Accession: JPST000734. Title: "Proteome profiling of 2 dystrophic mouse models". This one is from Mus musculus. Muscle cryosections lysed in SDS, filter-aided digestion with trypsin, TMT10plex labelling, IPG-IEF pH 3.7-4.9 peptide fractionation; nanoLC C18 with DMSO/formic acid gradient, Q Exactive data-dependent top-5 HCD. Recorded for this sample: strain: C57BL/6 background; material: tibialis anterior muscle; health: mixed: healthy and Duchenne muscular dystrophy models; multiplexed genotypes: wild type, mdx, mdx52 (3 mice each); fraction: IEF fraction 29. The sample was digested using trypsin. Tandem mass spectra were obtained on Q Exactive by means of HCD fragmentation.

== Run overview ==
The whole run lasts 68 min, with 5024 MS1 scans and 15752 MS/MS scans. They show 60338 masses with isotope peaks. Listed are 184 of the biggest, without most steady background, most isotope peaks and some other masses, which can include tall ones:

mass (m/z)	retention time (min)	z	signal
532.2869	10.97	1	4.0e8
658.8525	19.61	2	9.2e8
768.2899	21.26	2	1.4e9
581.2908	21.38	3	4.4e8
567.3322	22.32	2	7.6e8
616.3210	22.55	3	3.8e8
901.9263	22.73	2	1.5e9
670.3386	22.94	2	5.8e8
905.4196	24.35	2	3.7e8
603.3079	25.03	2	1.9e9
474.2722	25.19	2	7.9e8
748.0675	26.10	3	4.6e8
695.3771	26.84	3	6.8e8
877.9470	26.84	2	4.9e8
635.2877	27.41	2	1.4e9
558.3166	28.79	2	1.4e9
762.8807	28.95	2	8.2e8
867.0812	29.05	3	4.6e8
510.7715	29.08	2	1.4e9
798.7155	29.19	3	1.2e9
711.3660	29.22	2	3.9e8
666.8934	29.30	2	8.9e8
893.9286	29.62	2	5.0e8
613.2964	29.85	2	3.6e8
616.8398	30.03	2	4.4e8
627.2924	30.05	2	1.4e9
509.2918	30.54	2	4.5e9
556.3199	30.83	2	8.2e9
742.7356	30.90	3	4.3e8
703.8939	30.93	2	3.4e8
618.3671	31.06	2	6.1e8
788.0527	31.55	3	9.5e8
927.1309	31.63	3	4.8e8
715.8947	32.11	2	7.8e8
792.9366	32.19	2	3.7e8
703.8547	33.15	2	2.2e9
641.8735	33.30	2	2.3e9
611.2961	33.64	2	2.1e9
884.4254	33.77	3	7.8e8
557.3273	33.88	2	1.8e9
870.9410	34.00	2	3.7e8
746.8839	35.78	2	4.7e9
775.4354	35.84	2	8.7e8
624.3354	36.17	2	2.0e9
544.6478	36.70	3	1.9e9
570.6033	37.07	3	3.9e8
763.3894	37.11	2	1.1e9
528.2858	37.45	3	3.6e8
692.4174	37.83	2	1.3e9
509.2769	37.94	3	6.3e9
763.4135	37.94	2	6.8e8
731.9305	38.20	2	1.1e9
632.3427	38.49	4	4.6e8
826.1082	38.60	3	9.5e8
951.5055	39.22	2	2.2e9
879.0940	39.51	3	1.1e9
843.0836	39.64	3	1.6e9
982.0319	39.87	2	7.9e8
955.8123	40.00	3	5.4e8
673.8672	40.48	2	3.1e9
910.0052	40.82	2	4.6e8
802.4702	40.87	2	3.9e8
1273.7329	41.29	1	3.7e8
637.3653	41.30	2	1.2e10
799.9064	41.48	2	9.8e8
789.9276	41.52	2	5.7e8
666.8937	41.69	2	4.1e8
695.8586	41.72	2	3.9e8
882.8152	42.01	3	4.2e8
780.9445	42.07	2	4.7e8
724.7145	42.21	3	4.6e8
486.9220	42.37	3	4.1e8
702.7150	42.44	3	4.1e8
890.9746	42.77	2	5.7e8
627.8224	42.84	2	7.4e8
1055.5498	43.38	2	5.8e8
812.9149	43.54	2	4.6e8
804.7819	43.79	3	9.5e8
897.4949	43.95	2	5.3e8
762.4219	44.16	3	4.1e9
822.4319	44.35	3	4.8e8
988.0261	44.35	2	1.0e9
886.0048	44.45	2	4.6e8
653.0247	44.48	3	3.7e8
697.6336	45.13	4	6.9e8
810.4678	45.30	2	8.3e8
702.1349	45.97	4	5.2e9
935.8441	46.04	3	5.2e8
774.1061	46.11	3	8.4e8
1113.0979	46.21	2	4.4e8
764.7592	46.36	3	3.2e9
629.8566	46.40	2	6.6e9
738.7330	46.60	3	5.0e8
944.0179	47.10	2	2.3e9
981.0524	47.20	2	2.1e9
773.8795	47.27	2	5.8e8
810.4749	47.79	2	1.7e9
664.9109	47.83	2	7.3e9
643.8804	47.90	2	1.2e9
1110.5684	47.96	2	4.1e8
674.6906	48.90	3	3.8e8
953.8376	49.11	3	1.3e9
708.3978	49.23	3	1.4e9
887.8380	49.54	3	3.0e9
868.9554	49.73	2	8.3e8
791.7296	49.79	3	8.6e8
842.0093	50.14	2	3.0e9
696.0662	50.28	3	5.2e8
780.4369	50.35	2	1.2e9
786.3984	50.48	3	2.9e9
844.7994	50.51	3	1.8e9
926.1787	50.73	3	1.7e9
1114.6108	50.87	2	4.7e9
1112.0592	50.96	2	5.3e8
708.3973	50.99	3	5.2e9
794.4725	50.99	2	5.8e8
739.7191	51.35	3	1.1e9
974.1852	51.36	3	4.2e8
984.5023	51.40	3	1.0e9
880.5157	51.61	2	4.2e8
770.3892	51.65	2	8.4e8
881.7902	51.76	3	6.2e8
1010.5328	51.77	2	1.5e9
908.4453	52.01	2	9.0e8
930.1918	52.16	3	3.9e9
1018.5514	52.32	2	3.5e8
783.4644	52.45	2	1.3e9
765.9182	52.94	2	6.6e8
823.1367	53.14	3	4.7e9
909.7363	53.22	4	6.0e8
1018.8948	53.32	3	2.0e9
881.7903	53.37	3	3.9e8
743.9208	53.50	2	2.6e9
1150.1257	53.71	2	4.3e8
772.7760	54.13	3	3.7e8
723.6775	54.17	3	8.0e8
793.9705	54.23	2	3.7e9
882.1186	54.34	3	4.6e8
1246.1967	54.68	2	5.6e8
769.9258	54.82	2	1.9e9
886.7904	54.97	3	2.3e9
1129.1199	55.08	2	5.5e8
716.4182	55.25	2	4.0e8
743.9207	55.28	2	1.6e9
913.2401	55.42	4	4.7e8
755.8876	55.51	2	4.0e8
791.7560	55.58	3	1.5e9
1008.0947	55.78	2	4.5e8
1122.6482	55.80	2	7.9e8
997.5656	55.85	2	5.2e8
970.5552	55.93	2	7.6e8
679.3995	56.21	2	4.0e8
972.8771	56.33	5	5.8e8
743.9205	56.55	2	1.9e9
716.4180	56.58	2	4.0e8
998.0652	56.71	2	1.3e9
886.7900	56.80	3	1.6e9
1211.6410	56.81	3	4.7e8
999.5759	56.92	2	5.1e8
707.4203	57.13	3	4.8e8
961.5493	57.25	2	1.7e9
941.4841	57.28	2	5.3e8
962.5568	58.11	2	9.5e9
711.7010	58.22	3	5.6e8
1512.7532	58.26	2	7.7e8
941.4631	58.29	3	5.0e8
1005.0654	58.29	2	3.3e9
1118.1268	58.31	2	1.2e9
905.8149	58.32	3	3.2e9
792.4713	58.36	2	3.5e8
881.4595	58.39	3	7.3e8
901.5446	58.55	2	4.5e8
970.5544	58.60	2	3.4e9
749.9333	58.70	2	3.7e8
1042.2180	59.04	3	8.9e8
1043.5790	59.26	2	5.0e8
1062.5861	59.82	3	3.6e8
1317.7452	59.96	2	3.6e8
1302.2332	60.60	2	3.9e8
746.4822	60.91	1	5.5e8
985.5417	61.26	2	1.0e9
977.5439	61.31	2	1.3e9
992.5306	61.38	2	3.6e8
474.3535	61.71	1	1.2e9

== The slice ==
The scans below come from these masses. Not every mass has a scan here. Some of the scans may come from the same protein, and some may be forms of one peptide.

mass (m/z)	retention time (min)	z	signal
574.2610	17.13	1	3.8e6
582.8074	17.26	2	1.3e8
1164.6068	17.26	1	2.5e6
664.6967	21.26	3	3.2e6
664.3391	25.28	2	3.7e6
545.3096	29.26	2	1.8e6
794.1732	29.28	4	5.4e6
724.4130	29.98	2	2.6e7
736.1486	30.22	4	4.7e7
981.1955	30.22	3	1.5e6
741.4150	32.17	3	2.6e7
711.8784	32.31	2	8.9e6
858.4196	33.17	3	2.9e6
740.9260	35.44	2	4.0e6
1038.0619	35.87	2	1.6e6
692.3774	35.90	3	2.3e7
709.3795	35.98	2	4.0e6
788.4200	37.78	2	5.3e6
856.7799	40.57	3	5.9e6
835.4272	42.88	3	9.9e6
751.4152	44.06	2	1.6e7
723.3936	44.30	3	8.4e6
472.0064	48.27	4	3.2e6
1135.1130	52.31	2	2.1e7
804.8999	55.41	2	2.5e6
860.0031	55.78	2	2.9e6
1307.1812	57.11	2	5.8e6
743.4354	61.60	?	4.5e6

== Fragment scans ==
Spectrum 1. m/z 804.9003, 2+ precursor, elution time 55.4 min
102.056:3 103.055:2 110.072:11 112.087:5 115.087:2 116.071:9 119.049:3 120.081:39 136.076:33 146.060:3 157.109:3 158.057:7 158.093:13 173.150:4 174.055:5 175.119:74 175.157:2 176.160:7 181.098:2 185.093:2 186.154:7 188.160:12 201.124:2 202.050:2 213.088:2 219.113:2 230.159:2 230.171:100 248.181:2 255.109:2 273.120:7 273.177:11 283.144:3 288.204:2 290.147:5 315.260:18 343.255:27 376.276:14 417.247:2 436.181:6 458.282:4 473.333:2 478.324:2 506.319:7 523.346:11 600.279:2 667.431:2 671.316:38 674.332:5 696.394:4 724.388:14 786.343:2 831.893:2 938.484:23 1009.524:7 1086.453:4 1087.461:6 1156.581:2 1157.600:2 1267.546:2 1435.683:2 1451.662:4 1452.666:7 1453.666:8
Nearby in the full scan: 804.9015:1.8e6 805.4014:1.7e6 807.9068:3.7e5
Matched peaks: y1 175.12 | y2 290.15 | y4 600.28 | y5 671.32 | y6 786.34 | b1 343.26 | b2 506.32 | b3 724.39 | b5 938.48 | b6 1009.52 | b7 1156.58 | y1-H2O 157.11 | y1-NH3 158.09 | y2-NH3 273.12 | y3-NH3 436.18 | y8-NH3 1086.45 | a1 315.26 | a2 478.32 | a3 696.39 | int(AF) 219.11 | R-NH3 immonium 112.09 | F immonium 120.08 | Y immonium 136.08 | cleaved tag 230.17
Suggested sequence: [TMT6plex]-LYW[Dioxidation]VDAFYDR (prob. 0.90)
Protein: Prolow-density lipoprotein receptor-related protein 1 (Lrp1, Q91ZX7)

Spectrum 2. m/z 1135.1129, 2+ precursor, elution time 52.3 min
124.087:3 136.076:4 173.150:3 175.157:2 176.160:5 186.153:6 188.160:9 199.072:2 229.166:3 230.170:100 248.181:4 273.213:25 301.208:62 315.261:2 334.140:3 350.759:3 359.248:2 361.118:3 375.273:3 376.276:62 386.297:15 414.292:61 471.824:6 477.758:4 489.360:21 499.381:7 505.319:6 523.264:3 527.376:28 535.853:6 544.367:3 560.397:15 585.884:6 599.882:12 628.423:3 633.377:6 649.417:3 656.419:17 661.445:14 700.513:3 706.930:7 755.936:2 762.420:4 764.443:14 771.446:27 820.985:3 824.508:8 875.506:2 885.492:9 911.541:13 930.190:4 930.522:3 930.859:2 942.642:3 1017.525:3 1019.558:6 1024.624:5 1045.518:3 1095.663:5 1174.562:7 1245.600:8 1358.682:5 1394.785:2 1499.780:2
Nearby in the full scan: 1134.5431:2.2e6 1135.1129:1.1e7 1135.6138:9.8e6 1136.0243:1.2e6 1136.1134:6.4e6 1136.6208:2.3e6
Matched peaks: y1 376.28 | y2 489.36 | y3 560.40 | y4 661.45 | y5 824.51 | y6 911.54 | y7 1024.62 | y8 1095.66 | b1 301.21 | b2 414.29 | b3 527.38 | b4 656.42 | b5 771.45 | b6 885.49 | b7 1045.52 | b8 1174.56 | b9 1245.60 | b10 1358.68 | y1-NH3 359.25 | a1 273.21 | a2 386.30 | a3 499.38 | a4 628.42 | a7 1017.53 | int(C[Carbamidomethyl]EA) 361.12 | Y immonium 136.08 | cleaved tag 230.17
Suggested sequence: [TMT6plex]-ALIEDNC[Carbamidomethyl]EALSYTAIK[TMT6plex] (prob. 0.99)
Protein: Titin (Ttn, A2ASS6)

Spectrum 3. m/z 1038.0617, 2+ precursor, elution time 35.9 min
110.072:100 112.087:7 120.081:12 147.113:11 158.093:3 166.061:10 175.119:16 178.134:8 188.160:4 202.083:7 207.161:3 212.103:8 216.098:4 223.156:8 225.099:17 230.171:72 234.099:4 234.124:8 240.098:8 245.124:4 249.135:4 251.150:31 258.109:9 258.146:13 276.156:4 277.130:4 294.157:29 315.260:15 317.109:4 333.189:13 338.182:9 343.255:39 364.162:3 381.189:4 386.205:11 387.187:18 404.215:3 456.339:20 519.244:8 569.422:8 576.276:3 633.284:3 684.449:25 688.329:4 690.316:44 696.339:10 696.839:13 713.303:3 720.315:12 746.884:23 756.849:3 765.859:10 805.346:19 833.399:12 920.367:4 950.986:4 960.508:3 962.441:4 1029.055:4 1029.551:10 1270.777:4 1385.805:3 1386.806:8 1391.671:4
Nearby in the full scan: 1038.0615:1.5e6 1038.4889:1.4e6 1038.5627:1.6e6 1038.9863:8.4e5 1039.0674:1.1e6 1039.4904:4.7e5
Matched peaks: y1 175.12 | y3 333.19 | y6 576.28 | y7 690.32 | y8 805.35 | y9 920.37 | y11 1391.67 | y11²⁺ 696.34 | b1 343.26 | b2 456.34 | b3 569.42 | b4 684.45 | b7 1270.78 | b8 1385.81 | y1-NH3 158.09 | y2-NH3 245.12 | a1 315.26 | precursor-H2O²⁺ 1029.06 | precursor-NH3²⁺ 1029.55 | int(GEA-H2O) 240.10 | int(GEA) 258.11 | R-NH3 immonium 112.09 | cleaved tag 230.17 | y11²⁺ 13C 696.84
Suggested sequence: [TMT6plex]-LLLDNK[TMT6plex]DDNGGEASR (prob. 0.99)
Protein: E3 ubiquitin-protein ligase RNF123 (Rnf123, Q5XPI3)

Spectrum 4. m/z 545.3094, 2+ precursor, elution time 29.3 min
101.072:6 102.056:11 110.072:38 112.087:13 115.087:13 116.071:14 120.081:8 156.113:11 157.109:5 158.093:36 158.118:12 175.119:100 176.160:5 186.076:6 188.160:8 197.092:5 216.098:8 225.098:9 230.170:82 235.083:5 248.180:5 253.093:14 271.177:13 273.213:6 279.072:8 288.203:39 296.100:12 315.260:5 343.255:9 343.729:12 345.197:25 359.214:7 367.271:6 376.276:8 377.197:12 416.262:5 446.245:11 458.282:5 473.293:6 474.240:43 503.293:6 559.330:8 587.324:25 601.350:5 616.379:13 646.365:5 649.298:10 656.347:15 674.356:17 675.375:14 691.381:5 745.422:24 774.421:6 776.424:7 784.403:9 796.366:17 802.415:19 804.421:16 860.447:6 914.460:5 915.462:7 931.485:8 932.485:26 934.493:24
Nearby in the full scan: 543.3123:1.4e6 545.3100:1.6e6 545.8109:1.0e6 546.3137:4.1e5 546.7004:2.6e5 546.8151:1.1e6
Matched peaks: y1 175.12 | y2 288.20 | y3 416.26 | y4 503.29 | y5 616.38 | y6 745.42 | b1 345.20 | b2 474.24 | b3 587.32 | b4 674.36 | b5 802.42 | y1-H2O 157.11 | y1-NH3 158.09 | y2-NH3 271.18 | b4-H2O 656.35 | b5-H2O 784.40 | a2 446.25 | a3 559.33 | a4 646.37 | a5 774.42 | int(SQ) 216.10 | Q immonium 101.07 | E immonium 102.06 | R-NH3 immonium 112.09 | cleaved tag 230.17
Suggested sequence: [TMT6plex]-DEISQLR (prob. 0.90)
Protein: F-box only protein 28 (Fbxo28, Q8BIG4) (or a close relative)

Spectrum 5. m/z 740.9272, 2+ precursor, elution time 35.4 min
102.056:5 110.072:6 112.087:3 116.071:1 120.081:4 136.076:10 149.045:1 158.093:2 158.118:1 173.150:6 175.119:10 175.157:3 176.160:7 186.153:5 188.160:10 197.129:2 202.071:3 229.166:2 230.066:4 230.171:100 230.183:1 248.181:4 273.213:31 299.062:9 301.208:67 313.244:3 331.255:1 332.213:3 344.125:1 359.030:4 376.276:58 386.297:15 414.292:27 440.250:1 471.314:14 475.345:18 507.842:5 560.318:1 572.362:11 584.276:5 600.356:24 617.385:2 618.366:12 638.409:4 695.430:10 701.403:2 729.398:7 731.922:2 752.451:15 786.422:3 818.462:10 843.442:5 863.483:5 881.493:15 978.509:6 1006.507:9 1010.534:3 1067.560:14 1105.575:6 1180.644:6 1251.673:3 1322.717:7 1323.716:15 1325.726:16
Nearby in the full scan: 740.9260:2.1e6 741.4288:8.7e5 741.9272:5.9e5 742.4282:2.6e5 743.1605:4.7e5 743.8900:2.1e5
Matched peaks: y1 376.28 | y2 475.35 | y3 638.41 | y4 695.43 | y5 752.45 | y6 881.49 | y7 1010.53 | y8 1067.56 | y9 1180.64 | b1 301.21 | b2 414.29 | b3 471.31 | b4 600.36 | b5 729.40 | b6 786.42 | b7 843.44 | b8 1006.51 | b9 1105.58 | y6-H2O 863.48 | a1 273.21 | a2 386.30 | a4 572.36 | a5 701.40 | a8 978.51 | precursor-H2O²⁺ 731.92 | E immonium 102.06 | Y immonium 136.08 | cleaved tag 230.17
Suggested sequence: [TMT6plex]-AIGEEGGYVK[TMT6plex] (prob. 0.99)
Protein: Titin (Ttn, A2ASS6)

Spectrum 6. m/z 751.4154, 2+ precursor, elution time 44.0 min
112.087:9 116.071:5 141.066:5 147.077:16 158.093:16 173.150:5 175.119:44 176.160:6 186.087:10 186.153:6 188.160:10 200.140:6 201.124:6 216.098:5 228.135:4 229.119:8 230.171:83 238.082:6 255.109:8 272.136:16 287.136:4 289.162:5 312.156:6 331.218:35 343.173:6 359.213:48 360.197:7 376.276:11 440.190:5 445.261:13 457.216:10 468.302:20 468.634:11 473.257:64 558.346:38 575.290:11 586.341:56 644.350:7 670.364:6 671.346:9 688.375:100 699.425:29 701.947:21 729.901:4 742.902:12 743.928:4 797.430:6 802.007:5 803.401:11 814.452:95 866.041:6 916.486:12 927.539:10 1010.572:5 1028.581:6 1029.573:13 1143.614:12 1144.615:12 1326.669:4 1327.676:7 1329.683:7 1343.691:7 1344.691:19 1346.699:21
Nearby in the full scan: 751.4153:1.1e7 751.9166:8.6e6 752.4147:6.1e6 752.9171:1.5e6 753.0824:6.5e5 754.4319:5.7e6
Matched peaks: y1 175.12 | y2 289.16 | y3 360.20 | y5 575.29 | y6 688.38 | y7 803.40 | y8 916.49 | y9 1029.57 | y10 1143.61 | b1 359.21 | b2 473.26 | b3 586.34 | b4 699.43 | b5 814.45 | b6 927.54 | b7 1028.58 | y1-NH3 158.09 | y2-NH3 272.14 | y3-NH3 343.17 | y4-NH3 457.22 | y6-H2O 670.36 | y6-NH3 671.35 | b5-NH3 797.43 | b7-H2O 1010.57 | a1 331.22 | a2 445.26 | a3 558.35 | precursor-NH3²⁺ 742.90 | int(NA) 186.09 | int(NI-CO) 200.14 | int(ID-CO) 201.12 | int(TN) 216.10 | int(NI) 228.14 | int(ID) 229.12 | int(TNA) 287.14 | R-NH3 immonium 112.09 | cleaved tag 230.17 | y10 13C 1144.62
Suggested sequence: [TMT6plex]-ENIIDLTNANR (prob. 0.99)
Protein: Major urinary protein 20 (Mup20, Q5FW60)

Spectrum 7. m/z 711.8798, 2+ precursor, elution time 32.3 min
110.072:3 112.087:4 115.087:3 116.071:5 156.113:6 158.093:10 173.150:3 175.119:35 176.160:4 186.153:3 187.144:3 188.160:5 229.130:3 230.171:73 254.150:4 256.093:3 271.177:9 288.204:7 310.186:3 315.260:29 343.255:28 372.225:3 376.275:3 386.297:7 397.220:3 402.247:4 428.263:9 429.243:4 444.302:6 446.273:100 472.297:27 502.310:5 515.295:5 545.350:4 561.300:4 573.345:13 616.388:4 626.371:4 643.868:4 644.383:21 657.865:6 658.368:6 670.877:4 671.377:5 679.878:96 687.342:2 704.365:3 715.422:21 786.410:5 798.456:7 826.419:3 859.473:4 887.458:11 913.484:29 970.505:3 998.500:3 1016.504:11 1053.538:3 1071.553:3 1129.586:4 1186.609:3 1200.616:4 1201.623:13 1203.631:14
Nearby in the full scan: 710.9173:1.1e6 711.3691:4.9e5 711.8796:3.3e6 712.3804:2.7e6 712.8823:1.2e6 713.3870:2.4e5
Matched peaks: y1 175.12 | y2 288.20 | y4 446.27 | y5 561.30 | b1 343.26 | b2 472.30 | b3 573.35 | b4 644.38 | b5 715.42 | y1-NH3 158.09 | y2-NH3 271.18 | y3-NH3 372.23 | y4-H2O 428.26 | y4-NH3 429.24 | y8-CH4SO 786.41 | y9-CH4SO 887.46 | y10-CH4SO 1016.50 | b4-H2O 626.37 | b6-CH4SO 798.46 | b7-CH4SO 913.48 | b8-CH4SO 970.51 | b9-CH4SO 1071.55 | a1 315.26 | a2 444.30 | a3 545.35 | a4 616.39 | precursor-CH4SO²⁺ 679.88 | R-NH3 immonium 112.09 | cleaved tag 230.17
Suggested sequence: [TMT6plex]-IETAAM[Oxidation]DGTLR (prob. 0.99)
Protein: Prolow-density lipoprotein receptor-related protein 1 (Lrp1, Q91ZX7)

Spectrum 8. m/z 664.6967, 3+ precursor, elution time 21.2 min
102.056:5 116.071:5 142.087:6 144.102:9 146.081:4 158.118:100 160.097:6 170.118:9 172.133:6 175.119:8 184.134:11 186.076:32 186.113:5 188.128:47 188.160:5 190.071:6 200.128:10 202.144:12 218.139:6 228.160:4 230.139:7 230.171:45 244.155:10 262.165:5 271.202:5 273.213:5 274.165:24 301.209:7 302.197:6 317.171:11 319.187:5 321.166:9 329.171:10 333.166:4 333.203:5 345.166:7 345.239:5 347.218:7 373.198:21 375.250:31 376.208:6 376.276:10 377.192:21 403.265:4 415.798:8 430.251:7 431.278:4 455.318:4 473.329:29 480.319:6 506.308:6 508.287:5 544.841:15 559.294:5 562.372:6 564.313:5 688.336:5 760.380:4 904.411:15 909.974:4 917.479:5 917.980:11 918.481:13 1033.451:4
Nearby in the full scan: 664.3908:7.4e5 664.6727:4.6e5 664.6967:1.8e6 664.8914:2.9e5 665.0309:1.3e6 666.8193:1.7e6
Matched peaks: y1 376.28 | y2 473.33 | y3²⁺ 415.80 | y4²⁺ 480.32 | y5²⁺ 544.84 | b1 301.21 | b2 430.25 | b3 559.29 | b4 688.34 | b6 904.41 | b7 1033.45 | b9²⁺ 760.38 | y2-H2O 455.32 | a1 273.21 | E immonium 102.06 | cleaved tag 230.17
Suggested sequence: [TMT6plex]-AEEETDEEK[TMT6plex]PK[TMT6plex] (prob. 0.99)
Protein: Ubiquitin carboxyl-terminal hydrolase 25 (Usp25, P57080)

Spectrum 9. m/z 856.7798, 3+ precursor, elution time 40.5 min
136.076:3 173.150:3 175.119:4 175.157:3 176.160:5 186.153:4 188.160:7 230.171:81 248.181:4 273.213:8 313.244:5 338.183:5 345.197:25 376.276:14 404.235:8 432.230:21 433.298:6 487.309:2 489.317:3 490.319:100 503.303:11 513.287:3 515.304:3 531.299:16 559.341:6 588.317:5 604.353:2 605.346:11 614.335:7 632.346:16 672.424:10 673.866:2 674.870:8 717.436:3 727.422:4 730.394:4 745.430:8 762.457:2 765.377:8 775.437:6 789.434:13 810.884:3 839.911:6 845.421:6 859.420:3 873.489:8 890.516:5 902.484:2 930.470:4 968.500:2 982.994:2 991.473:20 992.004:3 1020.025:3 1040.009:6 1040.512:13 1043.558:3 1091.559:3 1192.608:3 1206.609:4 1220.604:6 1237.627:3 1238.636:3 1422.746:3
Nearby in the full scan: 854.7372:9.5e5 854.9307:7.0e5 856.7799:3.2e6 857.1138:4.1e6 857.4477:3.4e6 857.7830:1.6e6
Matched peaks: y1 376.28 | y2 433.30 | y3 490.32 | y4 605.35 | y5 765.38 | y7 991.47 | y8²⁺ 674.87 | b1 345.20 | b2 432.23 | b3 531.30 | b4 632.35 | b5 745.43 | b6 873.49 | b7 1091.56 | b8 1220.60 | b9²⁺ 789.43 | b11²⁺ 902.48 | b13²⁺ 1040.01 | y4-NH3 588.32 | y10-NH3²⁺ 839.91 | b3-H2O 513.29 | b4-H2O 614.34 | b5-H2O 727.42 | a2 404.24 | a3 503.30 | a4 604.35 | a5 717.44 | a8 1192.61 | int(EK[TMT6plex]) 487.31 | cleaved tag 230.17 | b13²⁺ 13C 1040.51
Suggested sequence: [TMT6plex]-DSVTLQW[Dioxidation]EK[TMT6plex]PEC[Carbamidomethyl]DGGK[TMT6plex] (prob. 0.90)
Protein: Titin (Ttn, A2ASS6)

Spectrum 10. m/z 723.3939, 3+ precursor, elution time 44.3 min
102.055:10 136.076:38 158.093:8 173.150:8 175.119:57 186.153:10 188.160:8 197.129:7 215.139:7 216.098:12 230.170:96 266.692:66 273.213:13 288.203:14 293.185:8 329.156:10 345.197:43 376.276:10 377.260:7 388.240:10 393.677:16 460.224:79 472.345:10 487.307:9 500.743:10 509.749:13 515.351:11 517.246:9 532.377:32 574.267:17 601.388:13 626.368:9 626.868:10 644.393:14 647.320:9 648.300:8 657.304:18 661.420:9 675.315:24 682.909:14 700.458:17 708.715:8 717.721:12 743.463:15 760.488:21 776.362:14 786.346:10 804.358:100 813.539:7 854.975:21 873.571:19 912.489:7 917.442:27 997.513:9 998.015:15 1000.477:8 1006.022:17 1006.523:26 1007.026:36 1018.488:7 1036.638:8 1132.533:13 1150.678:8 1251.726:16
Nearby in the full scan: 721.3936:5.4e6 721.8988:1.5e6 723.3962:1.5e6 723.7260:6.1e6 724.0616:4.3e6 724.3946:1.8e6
Matched peaks: y1 175.12 | y2 532.38 | y2²⁺ 266.69 | y3 661.42 | y4 760.49 | y5 873.57 | y6 1036.64 | y7 1150.68 | y8 1251.73 | y8²⁺ 626.37 | y9²⁺ 682.91 | y13²⁺ 854.98 | y14²⁺ 912.49 | b1 345.20 | b2 460.22 | b3 517.25 | b4 574.27 | b5 675.32 | b6 804.36 | b7 917.44 | b8 1018.49 | b9 1132.53 | y1-NH3 158.09 | y2-NH3 515.35 | y3-NH3 644.39 | y4-NH3 743.46 | b5-H2O 657.30 | b6-H2O 786.35 | b8-H2O 1000.48 | a5 647.32 | a6 776.36 | precursor-NH3³⁺ 717.72 | int(IT-H2O) 197.13 | int(IT) 215.14 | int(TN) 216.10 | int(EK[TMT6plex]) 487.31 | E immonium 102.06 | Y immonium 136.08 | cleaved tag 230.17 | y8²⁺ 13C 626.87
Suggested sequence: [TMT6plex]-DDGGTEITNYIVEK[TMT6plex]R (prob. 0.99)
Protein: Titin (Ttn, A2ASS6)

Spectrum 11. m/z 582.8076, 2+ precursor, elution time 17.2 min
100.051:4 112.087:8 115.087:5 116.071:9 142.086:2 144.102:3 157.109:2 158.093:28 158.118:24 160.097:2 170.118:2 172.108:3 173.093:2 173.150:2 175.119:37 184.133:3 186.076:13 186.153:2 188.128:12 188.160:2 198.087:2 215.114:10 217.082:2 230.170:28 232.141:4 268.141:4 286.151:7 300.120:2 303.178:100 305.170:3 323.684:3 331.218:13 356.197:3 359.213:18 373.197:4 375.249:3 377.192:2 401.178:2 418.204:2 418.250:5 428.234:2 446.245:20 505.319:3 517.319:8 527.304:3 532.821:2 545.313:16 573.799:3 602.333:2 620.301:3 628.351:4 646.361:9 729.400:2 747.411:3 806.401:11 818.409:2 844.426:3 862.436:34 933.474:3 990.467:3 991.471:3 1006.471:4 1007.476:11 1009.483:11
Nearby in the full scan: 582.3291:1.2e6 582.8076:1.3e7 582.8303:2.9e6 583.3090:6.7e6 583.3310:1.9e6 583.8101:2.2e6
Matched peaks: y1 175.12 | y2 232.14 | y3 303.18 | y4 418.20 | y6 620.30 | y8 806.40 | b1 359.21 | b2 446.25 | b3 545.31 | b4 646.36 | b5 747.41 | b6 862.44 | b7 933.47 | y1-H2O 157.11 | y1-NH3 158.09 | y2-NH3 215.11 | y3-NH3 286.15 | y4-NH3 401.18 | b2-H2O 428.23 | b3-H2O 527.30 | b4-H2O 628.35 | b5-H2O 729.40 | b6-H2O 844.43 | a1 331.22 | a2 418.25 | a3 517.32 | precursor-H2O²⁺ 573.80 | int(TD) 217.08 | R-NH3 immonium 112.09 | cleaved tag 230.17
Suggested sequence: [TMT6plex]-ESVTTDAGR (prob. 0.99)
Protein: Titin (Ttn, A2ASS6)

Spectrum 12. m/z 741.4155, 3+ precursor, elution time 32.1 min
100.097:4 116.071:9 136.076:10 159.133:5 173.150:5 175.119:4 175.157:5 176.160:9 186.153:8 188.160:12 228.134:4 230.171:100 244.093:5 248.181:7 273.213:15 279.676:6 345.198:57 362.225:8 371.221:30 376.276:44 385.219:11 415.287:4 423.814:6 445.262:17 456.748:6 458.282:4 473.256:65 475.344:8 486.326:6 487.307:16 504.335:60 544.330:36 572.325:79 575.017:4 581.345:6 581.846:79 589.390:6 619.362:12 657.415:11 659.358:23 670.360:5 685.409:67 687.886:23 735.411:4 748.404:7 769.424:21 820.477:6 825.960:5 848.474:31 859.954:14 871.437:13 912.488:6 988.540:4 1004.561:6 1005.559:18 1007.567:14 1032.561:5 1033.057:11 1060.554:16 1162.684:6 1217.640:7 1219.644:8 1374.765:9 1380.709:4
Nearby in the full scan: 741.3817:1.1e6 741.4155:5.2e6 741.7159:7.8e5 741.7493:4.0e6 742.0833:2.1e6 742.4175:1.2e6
Matched peaks: y1 376.28 | y2 504.34 | y3 619.36 | y4 748.40 | y6 1162.68 | y6²⁺ 581.85 | y8 1374.77 | y8²⁺ 687.89 | y9²⁺ 769.42 | y10²⁺ 825.96 | b1 345.20 | b2 473.26 | b3 572.33 | b4 685.41 | b5 848.47 | b7 1060.55 | b11²⁺ 859.95 | y2-H2O 486.33 | y2-NH3 487.31 | a2 445.26 | a3 544.33 | a4 657.42 | a5 820.48 | a7 1032.56 | precursor-H2O³⁺ 735.41 | int(QV) 228.13 | int(DQ) 244.09 | int(GK[TMT6plex]) 415.29 | int(DGK[TMT6plex]E) 659.36 | int(PDGK[TMT6plex]ED) 871.44 | Y immonium 136.08 | cleaved tag 230.17
Suggested sequence: [TMT6plex]-DQVIYPDGK[TMT6plex]EDQK[TMT6plex] (prob. 0.99)
Protein: ATP-binding cassette sub-family D member 3 (Abcd3, P55096)

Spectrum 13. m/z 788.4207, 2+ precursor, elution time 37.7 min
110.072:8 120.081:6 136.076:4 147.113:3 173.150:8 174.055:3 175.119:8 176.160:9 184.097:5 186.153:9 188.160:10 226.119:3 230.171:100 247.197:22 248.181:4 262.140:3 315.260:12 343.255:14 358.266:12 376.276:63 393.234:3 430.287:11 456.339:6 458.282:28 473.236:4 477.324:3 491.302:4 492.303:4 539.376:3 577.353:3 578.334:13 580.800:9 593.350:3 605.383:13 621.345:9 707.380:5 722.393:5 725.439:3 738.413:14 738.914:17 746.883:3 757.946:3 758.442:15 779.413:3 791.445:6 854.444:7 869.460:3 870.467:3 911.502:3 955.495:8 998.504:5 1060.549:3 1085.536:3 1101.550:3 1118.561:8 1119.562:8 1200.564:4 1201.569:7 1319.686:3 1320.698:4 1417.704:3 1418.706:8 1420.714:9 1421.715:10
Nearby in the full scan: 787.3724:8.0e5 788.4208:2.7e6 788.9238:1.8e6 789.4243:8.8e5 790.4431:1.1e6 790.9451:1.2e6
Matched peaks: y1 376.28 | y2 491.30 | y3 578.33 | y4 707.38 | y5 854.44 | y6 955.50 | y7 1118.56 | b1 458.28 | b2 621.35 | b3 722.39 | b4 869.46 | b5 998.50 | b6 1085.54 | b7 1200.56 | y1-H2O 358.27 | a1 430.29 | a2 593.35 | precursor-H2O²⁺ 779.41 | F immonium 120.08 | Y immonium 136.08 | cleaved tag 230.17 | b4 13C 870.47 | y7 13C 1119.56
Suggested sequence: [TMT6plex]-K[Succinyl]YTFESDK[TMT6plex] (prob. 0.90)
Protein: Titin (Ttn, A2ASS6)

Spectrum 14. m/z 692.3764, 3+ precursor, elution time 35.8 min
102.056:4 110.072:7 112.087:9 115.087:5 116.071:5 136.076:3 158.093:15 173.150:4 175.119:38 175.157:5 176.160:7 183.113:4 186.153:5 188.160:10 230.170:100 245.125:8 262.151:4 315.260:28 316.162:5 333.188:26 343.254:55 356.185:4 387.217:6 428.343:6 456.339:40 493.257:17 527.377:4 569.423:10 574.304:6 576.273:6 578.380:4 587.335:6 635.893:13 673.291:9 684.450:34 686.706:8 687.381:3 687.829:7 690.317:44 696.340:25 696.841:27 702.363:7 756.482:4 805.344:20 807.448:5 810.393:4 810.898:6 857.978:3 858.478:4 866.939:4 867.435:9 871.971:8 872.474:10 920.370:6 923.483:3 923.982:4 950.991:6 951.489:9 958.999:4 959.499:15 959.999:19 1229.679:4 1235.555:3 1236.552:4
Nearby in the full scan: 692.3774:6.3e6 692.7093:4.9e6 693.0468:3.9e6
Same neutral mass as scan 3, in a different charge state and at about the same time. Recurring here: that scan's b4, y1, y3, y6, y7, y8, y9 and y11²⁺.
Matched peaks: y1 175.12 | y2 262.15 | y3 333.19 | y6 576.27 | y7 690.32 | y8 805.34 | y9 920.37 | y11²⁺ 696.34 | y13²⁺ 810.39 | y14²⁺ 866.94 | b1 343.25 | b2 456.34 | b3 569.42 | b4 684.45 | b6²⁺ 578.38 | b7²⁺ 635.89 | b11²⁺ 807.45 | b12²⁺ 871.97 | y1-NH3 158.09 | y2-NH3 245.13 | y3-NH3 316.16 | y7-NH3 673.29 | y11-NH3²⁺ 687.83 | a1 315.26 | a2 428.34 | precursor-NH3³⁺ 686.71 | int(DNK[TMT6plex]) 587.34 | int(DNK[TMT6plex]D) 702.36 | E immonium 102.06 | R-NH3 immonium 112.09 | cleaved tag 230.17 | y11²⁺ 13C 696.84 | y13²⁺ 13C 810.90 | b12²⁺ 13C 872.47
Suggested sequence: [TMT6plex]-LLLDNK[TMT6plex]DDNGGEASR (prob. 0.99)
Protein: E3 ubiquitin-protein ligase RNF123 (Rnf123, Q5XPI3)

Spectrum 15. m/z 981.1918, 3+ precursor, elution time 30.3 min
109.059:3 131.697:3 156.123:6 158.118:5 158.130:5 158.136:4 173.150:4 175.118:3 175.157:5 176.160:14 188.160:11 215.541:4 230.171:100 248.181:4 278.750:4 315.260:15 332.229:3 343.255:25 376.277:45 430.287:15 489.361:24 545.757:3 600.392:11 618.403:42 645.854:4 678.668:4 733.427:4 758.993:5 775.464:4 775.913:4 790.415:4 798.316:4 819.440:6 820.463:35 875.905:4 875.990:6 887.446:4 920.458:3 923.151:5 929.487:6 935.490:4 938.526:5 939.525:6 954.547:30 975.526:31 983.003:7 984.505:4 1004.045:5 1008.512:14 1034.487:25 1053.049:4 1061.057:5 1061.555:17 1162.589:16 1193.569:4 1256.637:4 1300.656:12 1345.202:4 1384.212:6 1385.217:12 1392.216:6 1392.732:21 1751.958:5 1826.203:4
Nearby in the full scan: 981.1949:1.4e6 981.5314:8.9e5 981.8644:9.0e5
Matched peaks: y1 376.28 | y2 489.36 | y3 618.40 | y4 733.43 | y5 820.46 | y6 935.49 | y8 1193.57 | y9²⁺ 775.91 | y10²⁺ 954.55 | y16²⁺ 1256.64 | b1 343.26 | b2 430.29 | b6 790.42 | b8 1034.49 | b11²⁺ 939.53 | b12²⁺ 1004.05 | b13²⁺ 1061.56 | b15²⁺ 1162.59 | y3-H2O 600.39 | b13-NH3²⁺ 1053.05 | a1 315.26 | precursor-NH3³⁺ 975.53 | cleaved tag 230.17
Suggested sequence: [TMT6plex]-LSSGSEEDK[TMT6plex]K[TMT6plex]EEDSDEIK[TMT6plex] (prob. 0.99)
Protein: Cysteine and histidine-rich domain-containing protein 1 (Chordc1, Q9D1P4)

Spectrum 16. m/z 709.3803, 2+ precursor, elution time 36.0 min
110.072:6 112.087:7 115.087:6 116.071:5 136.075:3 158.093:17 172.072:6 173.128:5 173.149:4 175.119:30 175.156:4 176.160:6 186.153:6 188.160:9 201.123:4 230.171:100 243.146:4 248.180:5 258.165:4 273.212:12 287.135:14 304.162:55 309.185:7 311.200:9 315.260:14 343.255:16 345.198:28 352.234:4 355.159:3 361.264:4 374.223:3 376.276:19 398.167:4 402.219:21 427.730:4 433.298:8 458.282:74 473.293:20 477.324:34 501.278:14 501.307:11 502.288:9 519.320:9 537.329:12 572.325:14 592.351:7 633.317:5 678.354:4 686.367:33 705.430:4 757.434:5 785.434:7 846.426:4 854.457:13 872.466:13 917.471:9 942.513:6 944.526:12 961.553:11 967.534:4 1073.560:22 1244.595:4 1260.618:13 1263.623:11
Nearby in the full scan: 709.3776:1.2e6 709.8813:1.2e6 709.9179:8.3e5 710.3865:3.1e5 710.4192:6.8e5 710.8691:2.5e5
Matched peaks: nothing assigned
Suggested sequence: unassigned

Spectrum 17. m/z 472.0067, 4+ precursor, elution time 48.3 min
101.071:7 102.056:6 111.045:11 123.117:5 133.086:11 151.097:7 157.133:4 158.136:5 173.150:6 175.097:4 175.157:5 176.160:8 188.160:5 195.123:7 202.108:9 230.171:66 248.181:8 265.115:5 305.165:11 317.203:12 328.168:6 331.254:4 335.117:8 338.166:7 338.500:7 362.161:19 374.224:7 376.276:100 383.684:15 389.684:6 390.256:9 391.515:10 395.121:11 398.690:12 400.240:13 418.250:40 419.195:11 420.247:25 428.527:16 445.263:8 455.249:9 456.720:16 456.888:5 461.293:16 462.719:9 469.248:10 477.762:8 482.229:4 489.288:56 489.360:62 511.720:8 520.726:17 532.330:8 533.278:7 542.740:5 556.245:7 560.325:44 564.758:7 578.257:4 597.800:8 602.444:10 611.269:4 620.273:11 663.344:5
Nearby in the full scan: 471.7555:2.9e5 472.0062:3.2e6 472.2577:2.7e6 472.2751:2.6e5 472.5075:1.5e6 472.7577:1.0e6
Matched peaks: y1 376.28 | y2 489.36 | y3 602.44 | y6²⁺ 477.76 | y9²⁺ 663.34 | b1 317.20 | b2 418.25 | b3 489.29 | b4 560.33 | y6-NH3²⁺ 469.25 | y7-H2O²⁺ 533.28 | y8-H2O²⁺ 597.80 | b2-H2O 400.24 | a2 390.26 | a3 461.29 | a4 532.33 | Q immonium 101.07 | E immonium 102.06 | cleaved tag 230.17
Suggested sequence: [TMT6plex]-STAALEEDAQILK[TMT6plex] and a calcium ion in place of two protons (+37.947 Da), position not fixed by the fragments (prob. 0.90)
Protein: Rho guanine nucleotide exchange factor 7 (Arhgef7, Q9ES28) (or a close relative)

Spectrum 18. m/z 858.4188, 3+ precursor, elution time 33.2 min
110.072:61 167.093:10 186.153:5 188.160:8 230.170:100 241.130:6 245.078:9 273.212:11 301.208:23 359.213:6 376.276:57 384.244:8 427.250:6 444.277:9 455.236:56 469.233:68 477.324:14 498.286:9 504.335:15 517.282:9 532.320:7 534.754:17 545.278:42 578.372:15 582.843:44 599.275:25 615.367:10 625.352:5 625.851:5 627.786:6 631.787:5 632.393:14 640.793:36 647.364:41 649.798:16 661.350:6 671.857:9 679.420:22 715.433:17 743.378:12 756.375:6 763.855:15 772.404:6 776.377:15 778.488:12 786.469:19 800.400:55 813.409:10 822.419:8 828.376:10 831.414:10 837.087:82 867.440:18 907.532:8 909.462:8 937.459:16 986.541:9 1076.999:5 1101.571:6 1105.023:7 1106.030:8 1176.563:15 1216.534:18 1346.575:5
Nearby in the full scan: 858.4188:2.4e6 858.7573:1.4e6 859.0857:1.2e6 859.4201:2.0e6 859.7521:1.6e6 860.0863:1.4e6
Matched peaks: y1 376.28 | y2 477.32 | y3 578.37 | y4 679.42 | y5 778.49 | y6 907.53 | y7²⁺ 532.32 | y8²⁺ 582.84 | y9²⁺ 647.36 | y13²⁺ 867.44 | b1 301.21 | b2-CH4SO 384.24 | b3-CH4SO 498.29 | b4-CH4SO 661.35 | b5-CH4SO 776.38 | b9-CH4SO 1216.53 | a1 273.21 | precursor-CH4SO³⁺ 837.09 | cleaved tag 230.17
Suggested sequence: [TMT6plex]-AM[Oxidation]NYDD[Dehydrated]EVDETREVTTTK[TMT6plex] (prob. 0.40); alternatively [TMT6plex]-AM[Oxidation]NYDDEVD[Dehydrated]ETREVTTTK[TMT6plex] (prob. 0.40); alternatively [TMT6plex]-AM[Oxidation]NYDDE[Dehydrated]VDETREVTTTK[TMT6plex] (prob. 0.05)
Protein: Titin (Ttn, A2ASS6)

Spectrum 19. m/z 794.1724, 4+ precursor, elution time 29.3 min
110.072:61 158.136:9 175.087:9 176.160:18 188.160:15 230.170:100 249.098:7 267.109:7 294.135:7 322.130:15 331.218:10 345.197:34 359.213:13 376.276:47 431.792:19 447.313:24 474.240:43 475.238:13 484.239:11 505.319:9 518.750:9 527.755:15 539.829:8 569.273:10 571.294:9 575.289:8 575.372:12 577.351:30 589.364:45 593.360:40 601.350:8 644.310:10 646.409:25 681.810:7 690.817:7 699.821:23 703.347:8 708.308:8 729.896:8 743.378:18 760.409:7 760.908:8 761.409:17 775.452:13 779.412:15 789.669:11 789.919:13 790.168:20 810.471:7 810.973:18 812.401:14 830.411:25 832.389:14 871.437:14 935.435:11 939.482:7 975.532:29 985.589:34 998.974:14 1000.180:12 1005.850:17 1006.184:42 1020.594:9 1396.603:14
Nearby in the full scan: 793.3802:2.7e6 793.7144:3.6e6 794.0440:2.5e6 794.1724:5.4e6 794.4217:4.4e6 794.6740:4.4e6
Matched peaks: y1 376.28 | y2 505.32 | y3²⁺ 431.79 | y5²⁺ 539.83 | y6²⁺ 589.36 | y9³⁺ 593.36 | b1 359.21 | b2 474.24 | b3 575.29 | b4 703.35 | b5 832.39 | b10 1396.60 | b13²⁺ 998.97 | a1 331.22 | precursor-H2O⁴⁺ 789.67 | precursor-NH3⁴⁺ 789.92 | int(DK[TMT6plex]Q) 601.35 | cleaved tag 230.17 | precursor-NH3⁴⁺ 13C 790.17
Suggested sequence: [TMT6plex]-EDTQETSFNDK[TMT6plex]QDVSEK[TMT6plex]EK[TMT6plex] (prob. 0.99)
Protein: Neutrophilic granule protein (Ngp, O08692)

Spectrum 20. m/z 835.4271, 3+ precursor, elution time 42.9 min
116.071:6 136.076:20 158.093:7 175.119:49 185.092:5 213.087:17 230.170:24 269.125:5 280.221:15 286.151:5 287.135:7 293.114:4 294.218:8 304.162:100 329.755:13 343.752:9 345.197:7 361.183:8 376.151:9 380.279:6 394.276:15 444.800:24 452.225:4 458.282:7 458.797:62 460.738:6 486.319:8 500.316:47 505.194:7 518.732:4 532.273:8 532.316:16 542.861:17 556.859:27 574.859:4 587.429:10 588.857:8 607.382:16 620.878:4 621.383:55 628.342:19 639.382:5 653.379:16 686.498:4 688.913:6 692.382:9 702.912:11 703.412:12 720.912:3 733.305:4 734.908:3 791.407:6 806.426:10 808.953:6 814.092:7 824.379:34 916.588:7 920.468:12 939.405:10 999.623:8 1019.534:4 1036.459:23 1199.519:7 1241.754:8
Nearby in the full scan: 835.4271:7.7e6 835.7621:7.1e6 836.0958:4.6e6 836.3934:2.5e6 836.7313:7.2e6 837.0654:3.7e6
Matched peaks: y1 175.12 | y2 304.16 | y4 532.27 | y6 824.38 | y7 939.41 | y8 1036.46 | y8²⁺ 518.73 | y9 1199.52 | b1 587.43 | b1²⁺ 294.22 | b2 686.50 | b2²⁺ 343.75 | b3²⁺ 394.28 | b4 916.59 | b4²⁺ 458.80 | b5²⁺ 532.32 | b6²⁺ 588.86 | b7²⁺ 653.38 | b8²⁺ 734.91 | y1-NH3 158.09 | y2-H2O 286.15 | y2-NH3 287.14 | b5-CH4SO 999.62 | b7-CH4SO 1241.75 | precursor-CH4SO³⁺ 814.09 | int(PD-CO) 185.09 | int(PD) 213.09 | int(EY) 293.11 | int(YPD) 376.15 | int(EYPD) 505.19 | int(PDYELD) 733.31 | Y immonium 136.08 | cleaved tag 230.17
Suggested sequence: [TMT6plex]-K[TMT6plex]VTEM[Oxidation]LEYPDYELDER (prob. 0.99)
Protein: Titin (Ttn, A2ASS6)

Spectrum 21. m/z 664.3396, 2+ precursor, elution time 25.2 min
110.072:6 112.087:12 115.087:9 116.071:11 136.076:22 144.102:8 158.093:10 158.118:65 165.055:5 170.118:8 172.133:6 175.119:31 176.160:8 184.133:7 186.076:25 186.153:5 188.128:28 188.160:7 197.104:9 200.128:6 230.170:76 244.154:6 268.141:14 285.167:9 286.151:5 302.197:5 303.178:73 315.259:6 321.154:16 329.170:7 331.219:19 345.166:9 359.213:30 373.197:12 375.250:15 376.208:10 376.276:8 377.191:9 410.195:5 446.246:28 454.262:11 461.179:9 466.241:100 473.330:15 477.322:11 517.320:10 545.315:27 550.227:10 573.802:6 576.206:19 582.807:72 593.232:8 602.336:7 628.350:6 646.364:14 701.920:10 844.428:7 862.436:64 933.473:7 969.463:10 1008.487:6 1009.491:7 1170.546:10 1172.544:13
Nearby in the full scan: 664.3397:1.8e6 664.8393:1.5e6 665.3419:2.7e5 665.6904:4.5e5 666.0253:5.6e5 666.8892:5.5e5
Relative to scan 11, the neutral mass is about 163.06 Da heavier. The peaks in common include scan 11's b1, b2, b3, b4, b6 and b7. Moved by the same mass: that scan's y3 to 466.24 (y4 here), y8 to 969.46 (y9 here).
Matched peaks: y4 466.24 | y9 969.46 | b1 359.21 | b2 446.25 | b3 545.32 | b4 646.36 | b6 862.44 | b7 933.47 | b9²⁺ 573.80 | y2-NH3 321.15 | y3-H2O 377.19 | b4-H2O 628.35 | b6-H2O 844.43 | a1 331.22 | a3 517.32 | int(AGR) 285.17 | R-NH3 immonium 112.09 | Y immonium 136.08 | cleaved tag 230.17
Suggested sequence: [TMT6plex]-ESVTTDAGRY (prob. 0.99)
Protein: Titin (Ttn, A2ASS6)

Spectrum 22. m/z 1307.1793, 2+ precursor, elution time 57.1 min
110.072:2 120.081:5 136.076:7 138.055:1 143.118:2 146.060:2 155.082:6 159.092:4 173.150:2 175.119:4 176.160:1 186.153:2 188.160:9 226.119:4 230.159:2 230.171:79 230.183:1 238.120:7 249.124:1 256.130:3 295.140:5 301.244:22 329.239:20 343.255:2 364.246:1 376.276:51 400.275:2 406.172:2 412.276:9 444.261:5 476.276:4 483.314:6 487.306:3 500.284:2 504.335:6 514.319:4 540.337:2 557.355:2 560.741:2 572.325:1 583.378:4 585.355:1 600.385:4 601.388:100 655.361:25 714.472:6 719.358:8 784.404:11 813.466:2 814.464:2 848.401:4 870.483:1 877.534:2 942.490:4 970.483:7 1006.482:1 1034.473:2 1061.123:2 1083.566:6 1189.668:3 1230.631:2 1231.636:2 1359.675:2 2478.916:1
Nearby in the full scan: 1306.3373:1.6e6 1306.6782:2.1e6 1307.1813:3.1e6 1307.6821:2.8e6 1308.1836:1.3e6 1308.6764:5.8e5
Matched peaks: y1 376.28 | y2 504.34 | y3 601.39 | y4 714.47 | y5 877.53 | y9 1189.67 | b1 329.24 | b2 476.28 | b5 719.36 | b6 848.40 | b7 1034.47 | y2-NH3 487.31 | y3-H2O 583.38 | b2-CH4SO 412.28 | b3-CH4SO 483.31 | b4-CH4SO 540.34 | b5-CH4SO 655.36 | b6-CH4SO 784.40 | b7-CH4SO 970.48 | b8-CH4SO 1083.57 | b9-CH4SO 1230.63 | b10-CH4SO 1359.68 | a1 301.24 | a7 1006.48 | int(GP) 155.08 | int(PQ) 226.12 | int(PGT-H2O) 238.12 | int(PGT) 256.13 | F immonium 120.08 | Y immonium 136.08 | W immonium 159.09 | cleaved tag 230.17 | b9-CH4SO 13C 1231.64
Suggested sequence: [TMT6plex]-VM[Oxidation]AGDEWLFEGPGTYIPQK[TMT6plex] isolated at M+1 (prob. 0.99)
Protein: Major vault protein (Mvp, Q9EQK5)

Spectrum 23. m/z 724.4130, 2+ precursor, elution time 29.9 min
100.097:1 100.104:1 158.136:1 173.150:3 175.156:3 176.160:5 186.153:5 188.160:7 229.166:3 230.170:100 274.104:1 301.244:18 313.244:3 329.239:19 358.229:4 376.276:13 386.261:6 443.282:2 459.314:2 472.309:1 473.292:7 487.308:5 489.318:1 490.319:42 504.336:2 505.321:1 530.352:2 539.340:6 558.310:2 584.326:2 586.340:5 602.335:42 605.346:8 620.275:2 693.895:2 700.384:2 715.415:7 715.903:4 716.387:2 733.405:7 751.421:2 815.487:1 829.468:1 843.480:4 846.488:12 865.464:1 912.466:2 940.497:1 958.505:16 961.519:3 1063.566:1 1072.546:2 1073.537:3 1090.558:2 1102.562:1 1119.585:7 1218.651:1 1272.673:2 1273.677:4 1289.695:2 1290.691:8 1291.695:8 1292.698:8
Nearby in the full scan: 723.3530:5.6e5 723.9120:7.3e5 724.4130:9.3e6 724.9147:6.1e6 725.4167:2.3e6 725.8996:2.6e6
Matched peaks: y1 376.28 | y2 490.32 | y3 605.35 | y4 733.41 | y5 846.49 | y6 961.52 | y8 1119.59 | b1 329.24 | b2 386.26 | b3 487.31 | b4 602.34 | b5 715.42 | b6 843.48 | b7 958.51 | b8 1072.55 | y2-H2O 472.31 | y2-NH3 473.29 | y5-NH3 829.47 | y8-NH3 1102.56 | b4-H2O 584.33 | b7-H2O 940.50 | a1 301.24 | a3 459.31 | a6 815.49 | precursor-NH3²⁺ 715.90 | int(GTD) 274.10 | cleaved tag 230.17
Suggested sequence: [TMT6plex]-VGTDIQDNK[TMT6plex] (prob. 0.99)
Protein: Farnesyl pyrophosphate synthase (Fdps, Q920E5)

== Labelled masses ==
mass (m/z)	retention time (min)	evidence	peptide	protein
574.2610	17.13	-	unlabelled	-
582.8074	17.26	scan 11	[TMT6plex]-ESVTTDAGR	Ttn
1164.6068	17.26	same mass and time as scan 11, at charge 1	[TMT6plex]-ESVTTDAGR	Ttn
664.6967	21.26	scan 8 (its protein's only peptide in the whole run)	[TMT6plex]-AEEETDEEK[TMT6plex]PK[TMT6plex]	Usp25 (rests on one peptide)
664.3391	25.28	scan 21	[TMT6plex]-ESVTTDAGRY	Ttn
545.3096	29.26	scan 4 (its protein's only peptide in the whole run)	[TMT6plex]-DEISQLR	Fbxo28 (or a close relative) (rests on one peptide)
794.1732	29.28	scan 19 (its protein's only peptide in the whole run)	[TMT6plex]-EDTQETSFNDK[TMT6plex]QDVSEK[TMT6plex]EK[TMT6plex]	Ngp (rests on one peptide)
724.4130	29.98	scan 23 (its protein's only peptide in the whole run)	[TMT6plex]-VGTDIQDNK[TMT6plex]	Fdps (rests on one peptide)
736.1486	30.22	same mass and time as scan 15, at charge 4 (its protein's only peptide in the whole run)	[TMT6plex]-LSSGSEEDK[TMT6plex]K[TMT6plex]EEDSDEIK[TMT6plex]	Chordc1 (rests on one peptide)
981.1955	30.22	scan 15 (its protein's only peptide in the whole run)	[TMT6plex]-LSSGSEEDK[TMT6plex]K[TMT6plex]EEDSDEIK[TMT6plex]	Chordc1 (rests on one peptide)
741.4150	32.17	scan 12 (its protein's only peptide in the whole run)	[TMT6plex]-DQVIYPDGK[TMT6plex]EDQK[TMT6plex]	Abcd3 (rests on one peptide)
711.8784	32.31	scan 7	[TMT6plex]-IETAAM[Oxidation]DGTLR	Lrp1
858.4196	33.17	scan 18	[TMT6plex]-AM[Oxidation]NYDD[Dehydrated]EVDETREVTTTK[TMT6plex] (site uncertain)	Ttn
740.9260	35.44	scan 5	[TMT6plex]-AIGEEGGYVK[TMT6plex]	Ttn
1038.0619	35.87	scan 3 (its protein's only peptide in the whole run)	[TMT6plex]-LLLDNK[TMT6plex]DDNGGEASR	Rnf123 (rests on one peptide)
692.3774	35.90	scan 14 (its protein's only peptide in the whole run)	[TMT6plex]-LLLDNK[TMT6plex]DDNGGEASR	Rnf123 (rests on one peptide)
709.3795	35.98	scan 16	unlabelled	-
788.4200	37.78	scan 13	[TMT6plex]-K[Succinyl]YTFESDK[TMT6plex]	Ttn
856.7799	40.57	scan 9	[TMT6plex]-DSVTLQW[Dioxidation]EK[TMT6plex]PEC[Carbamidomethyl]DGGK[TMT6plex]	Ttn
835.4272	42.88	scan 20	[TMT6plex]-K[TMT6plex]VTEM[Oxidation]LEYPDYELDER	Ttn
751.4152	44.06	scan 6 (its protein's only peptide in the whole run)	[TMT6plex]-ENIIDLTNANR	Mup20 (rests on one peptide)
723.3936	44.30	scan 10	[TMT6plex]-DDGGTEITNYIVEK[TMT6plex]R	Ttn
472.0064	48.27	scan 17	[TMT6plex]-STAALEEDAQILK[TMT6plex] plus a calcium ion in place of two protons (+37.947 Da), site not determined	Arhgef7 (or a close relative)
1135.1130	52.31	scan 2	[TMT6plex]-ALIEDNC[Carbamidomethyl]EALSYTAIK[TMT6plex]	Ttn
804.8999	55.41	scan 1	[TMT6plex]-LYW[Dioxidation]VDAFYDR	Lrp1
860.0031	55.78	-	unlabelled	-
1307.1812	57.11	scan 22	[TMT6plex]-VM[Oxidation]AGDEWLFEGPGTYIPQK[TMT6plex] isolated at M+1	Mvp
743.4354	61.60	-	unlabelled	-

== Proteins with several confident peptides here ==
- Scans 1 and 7: 2 peptides of Prolow-density lipoprotein receptor-related protein 1 (Lrp1, Q91ZX7). These scans cover residues 714-723 and 4027-4037 of its 4545 residues.
- Scans 2, 5, 9, 10, 11, 13, 18, 20 and 21: 9 peptides of Titin (Ttn, A2ASS6). These scans cover residues 28327-28336, 29889-29904, 30556-30570, 31915-31930, 32234-32249, 33010-33027, 33366-33375 and 33526-33533 of its 35213 residues.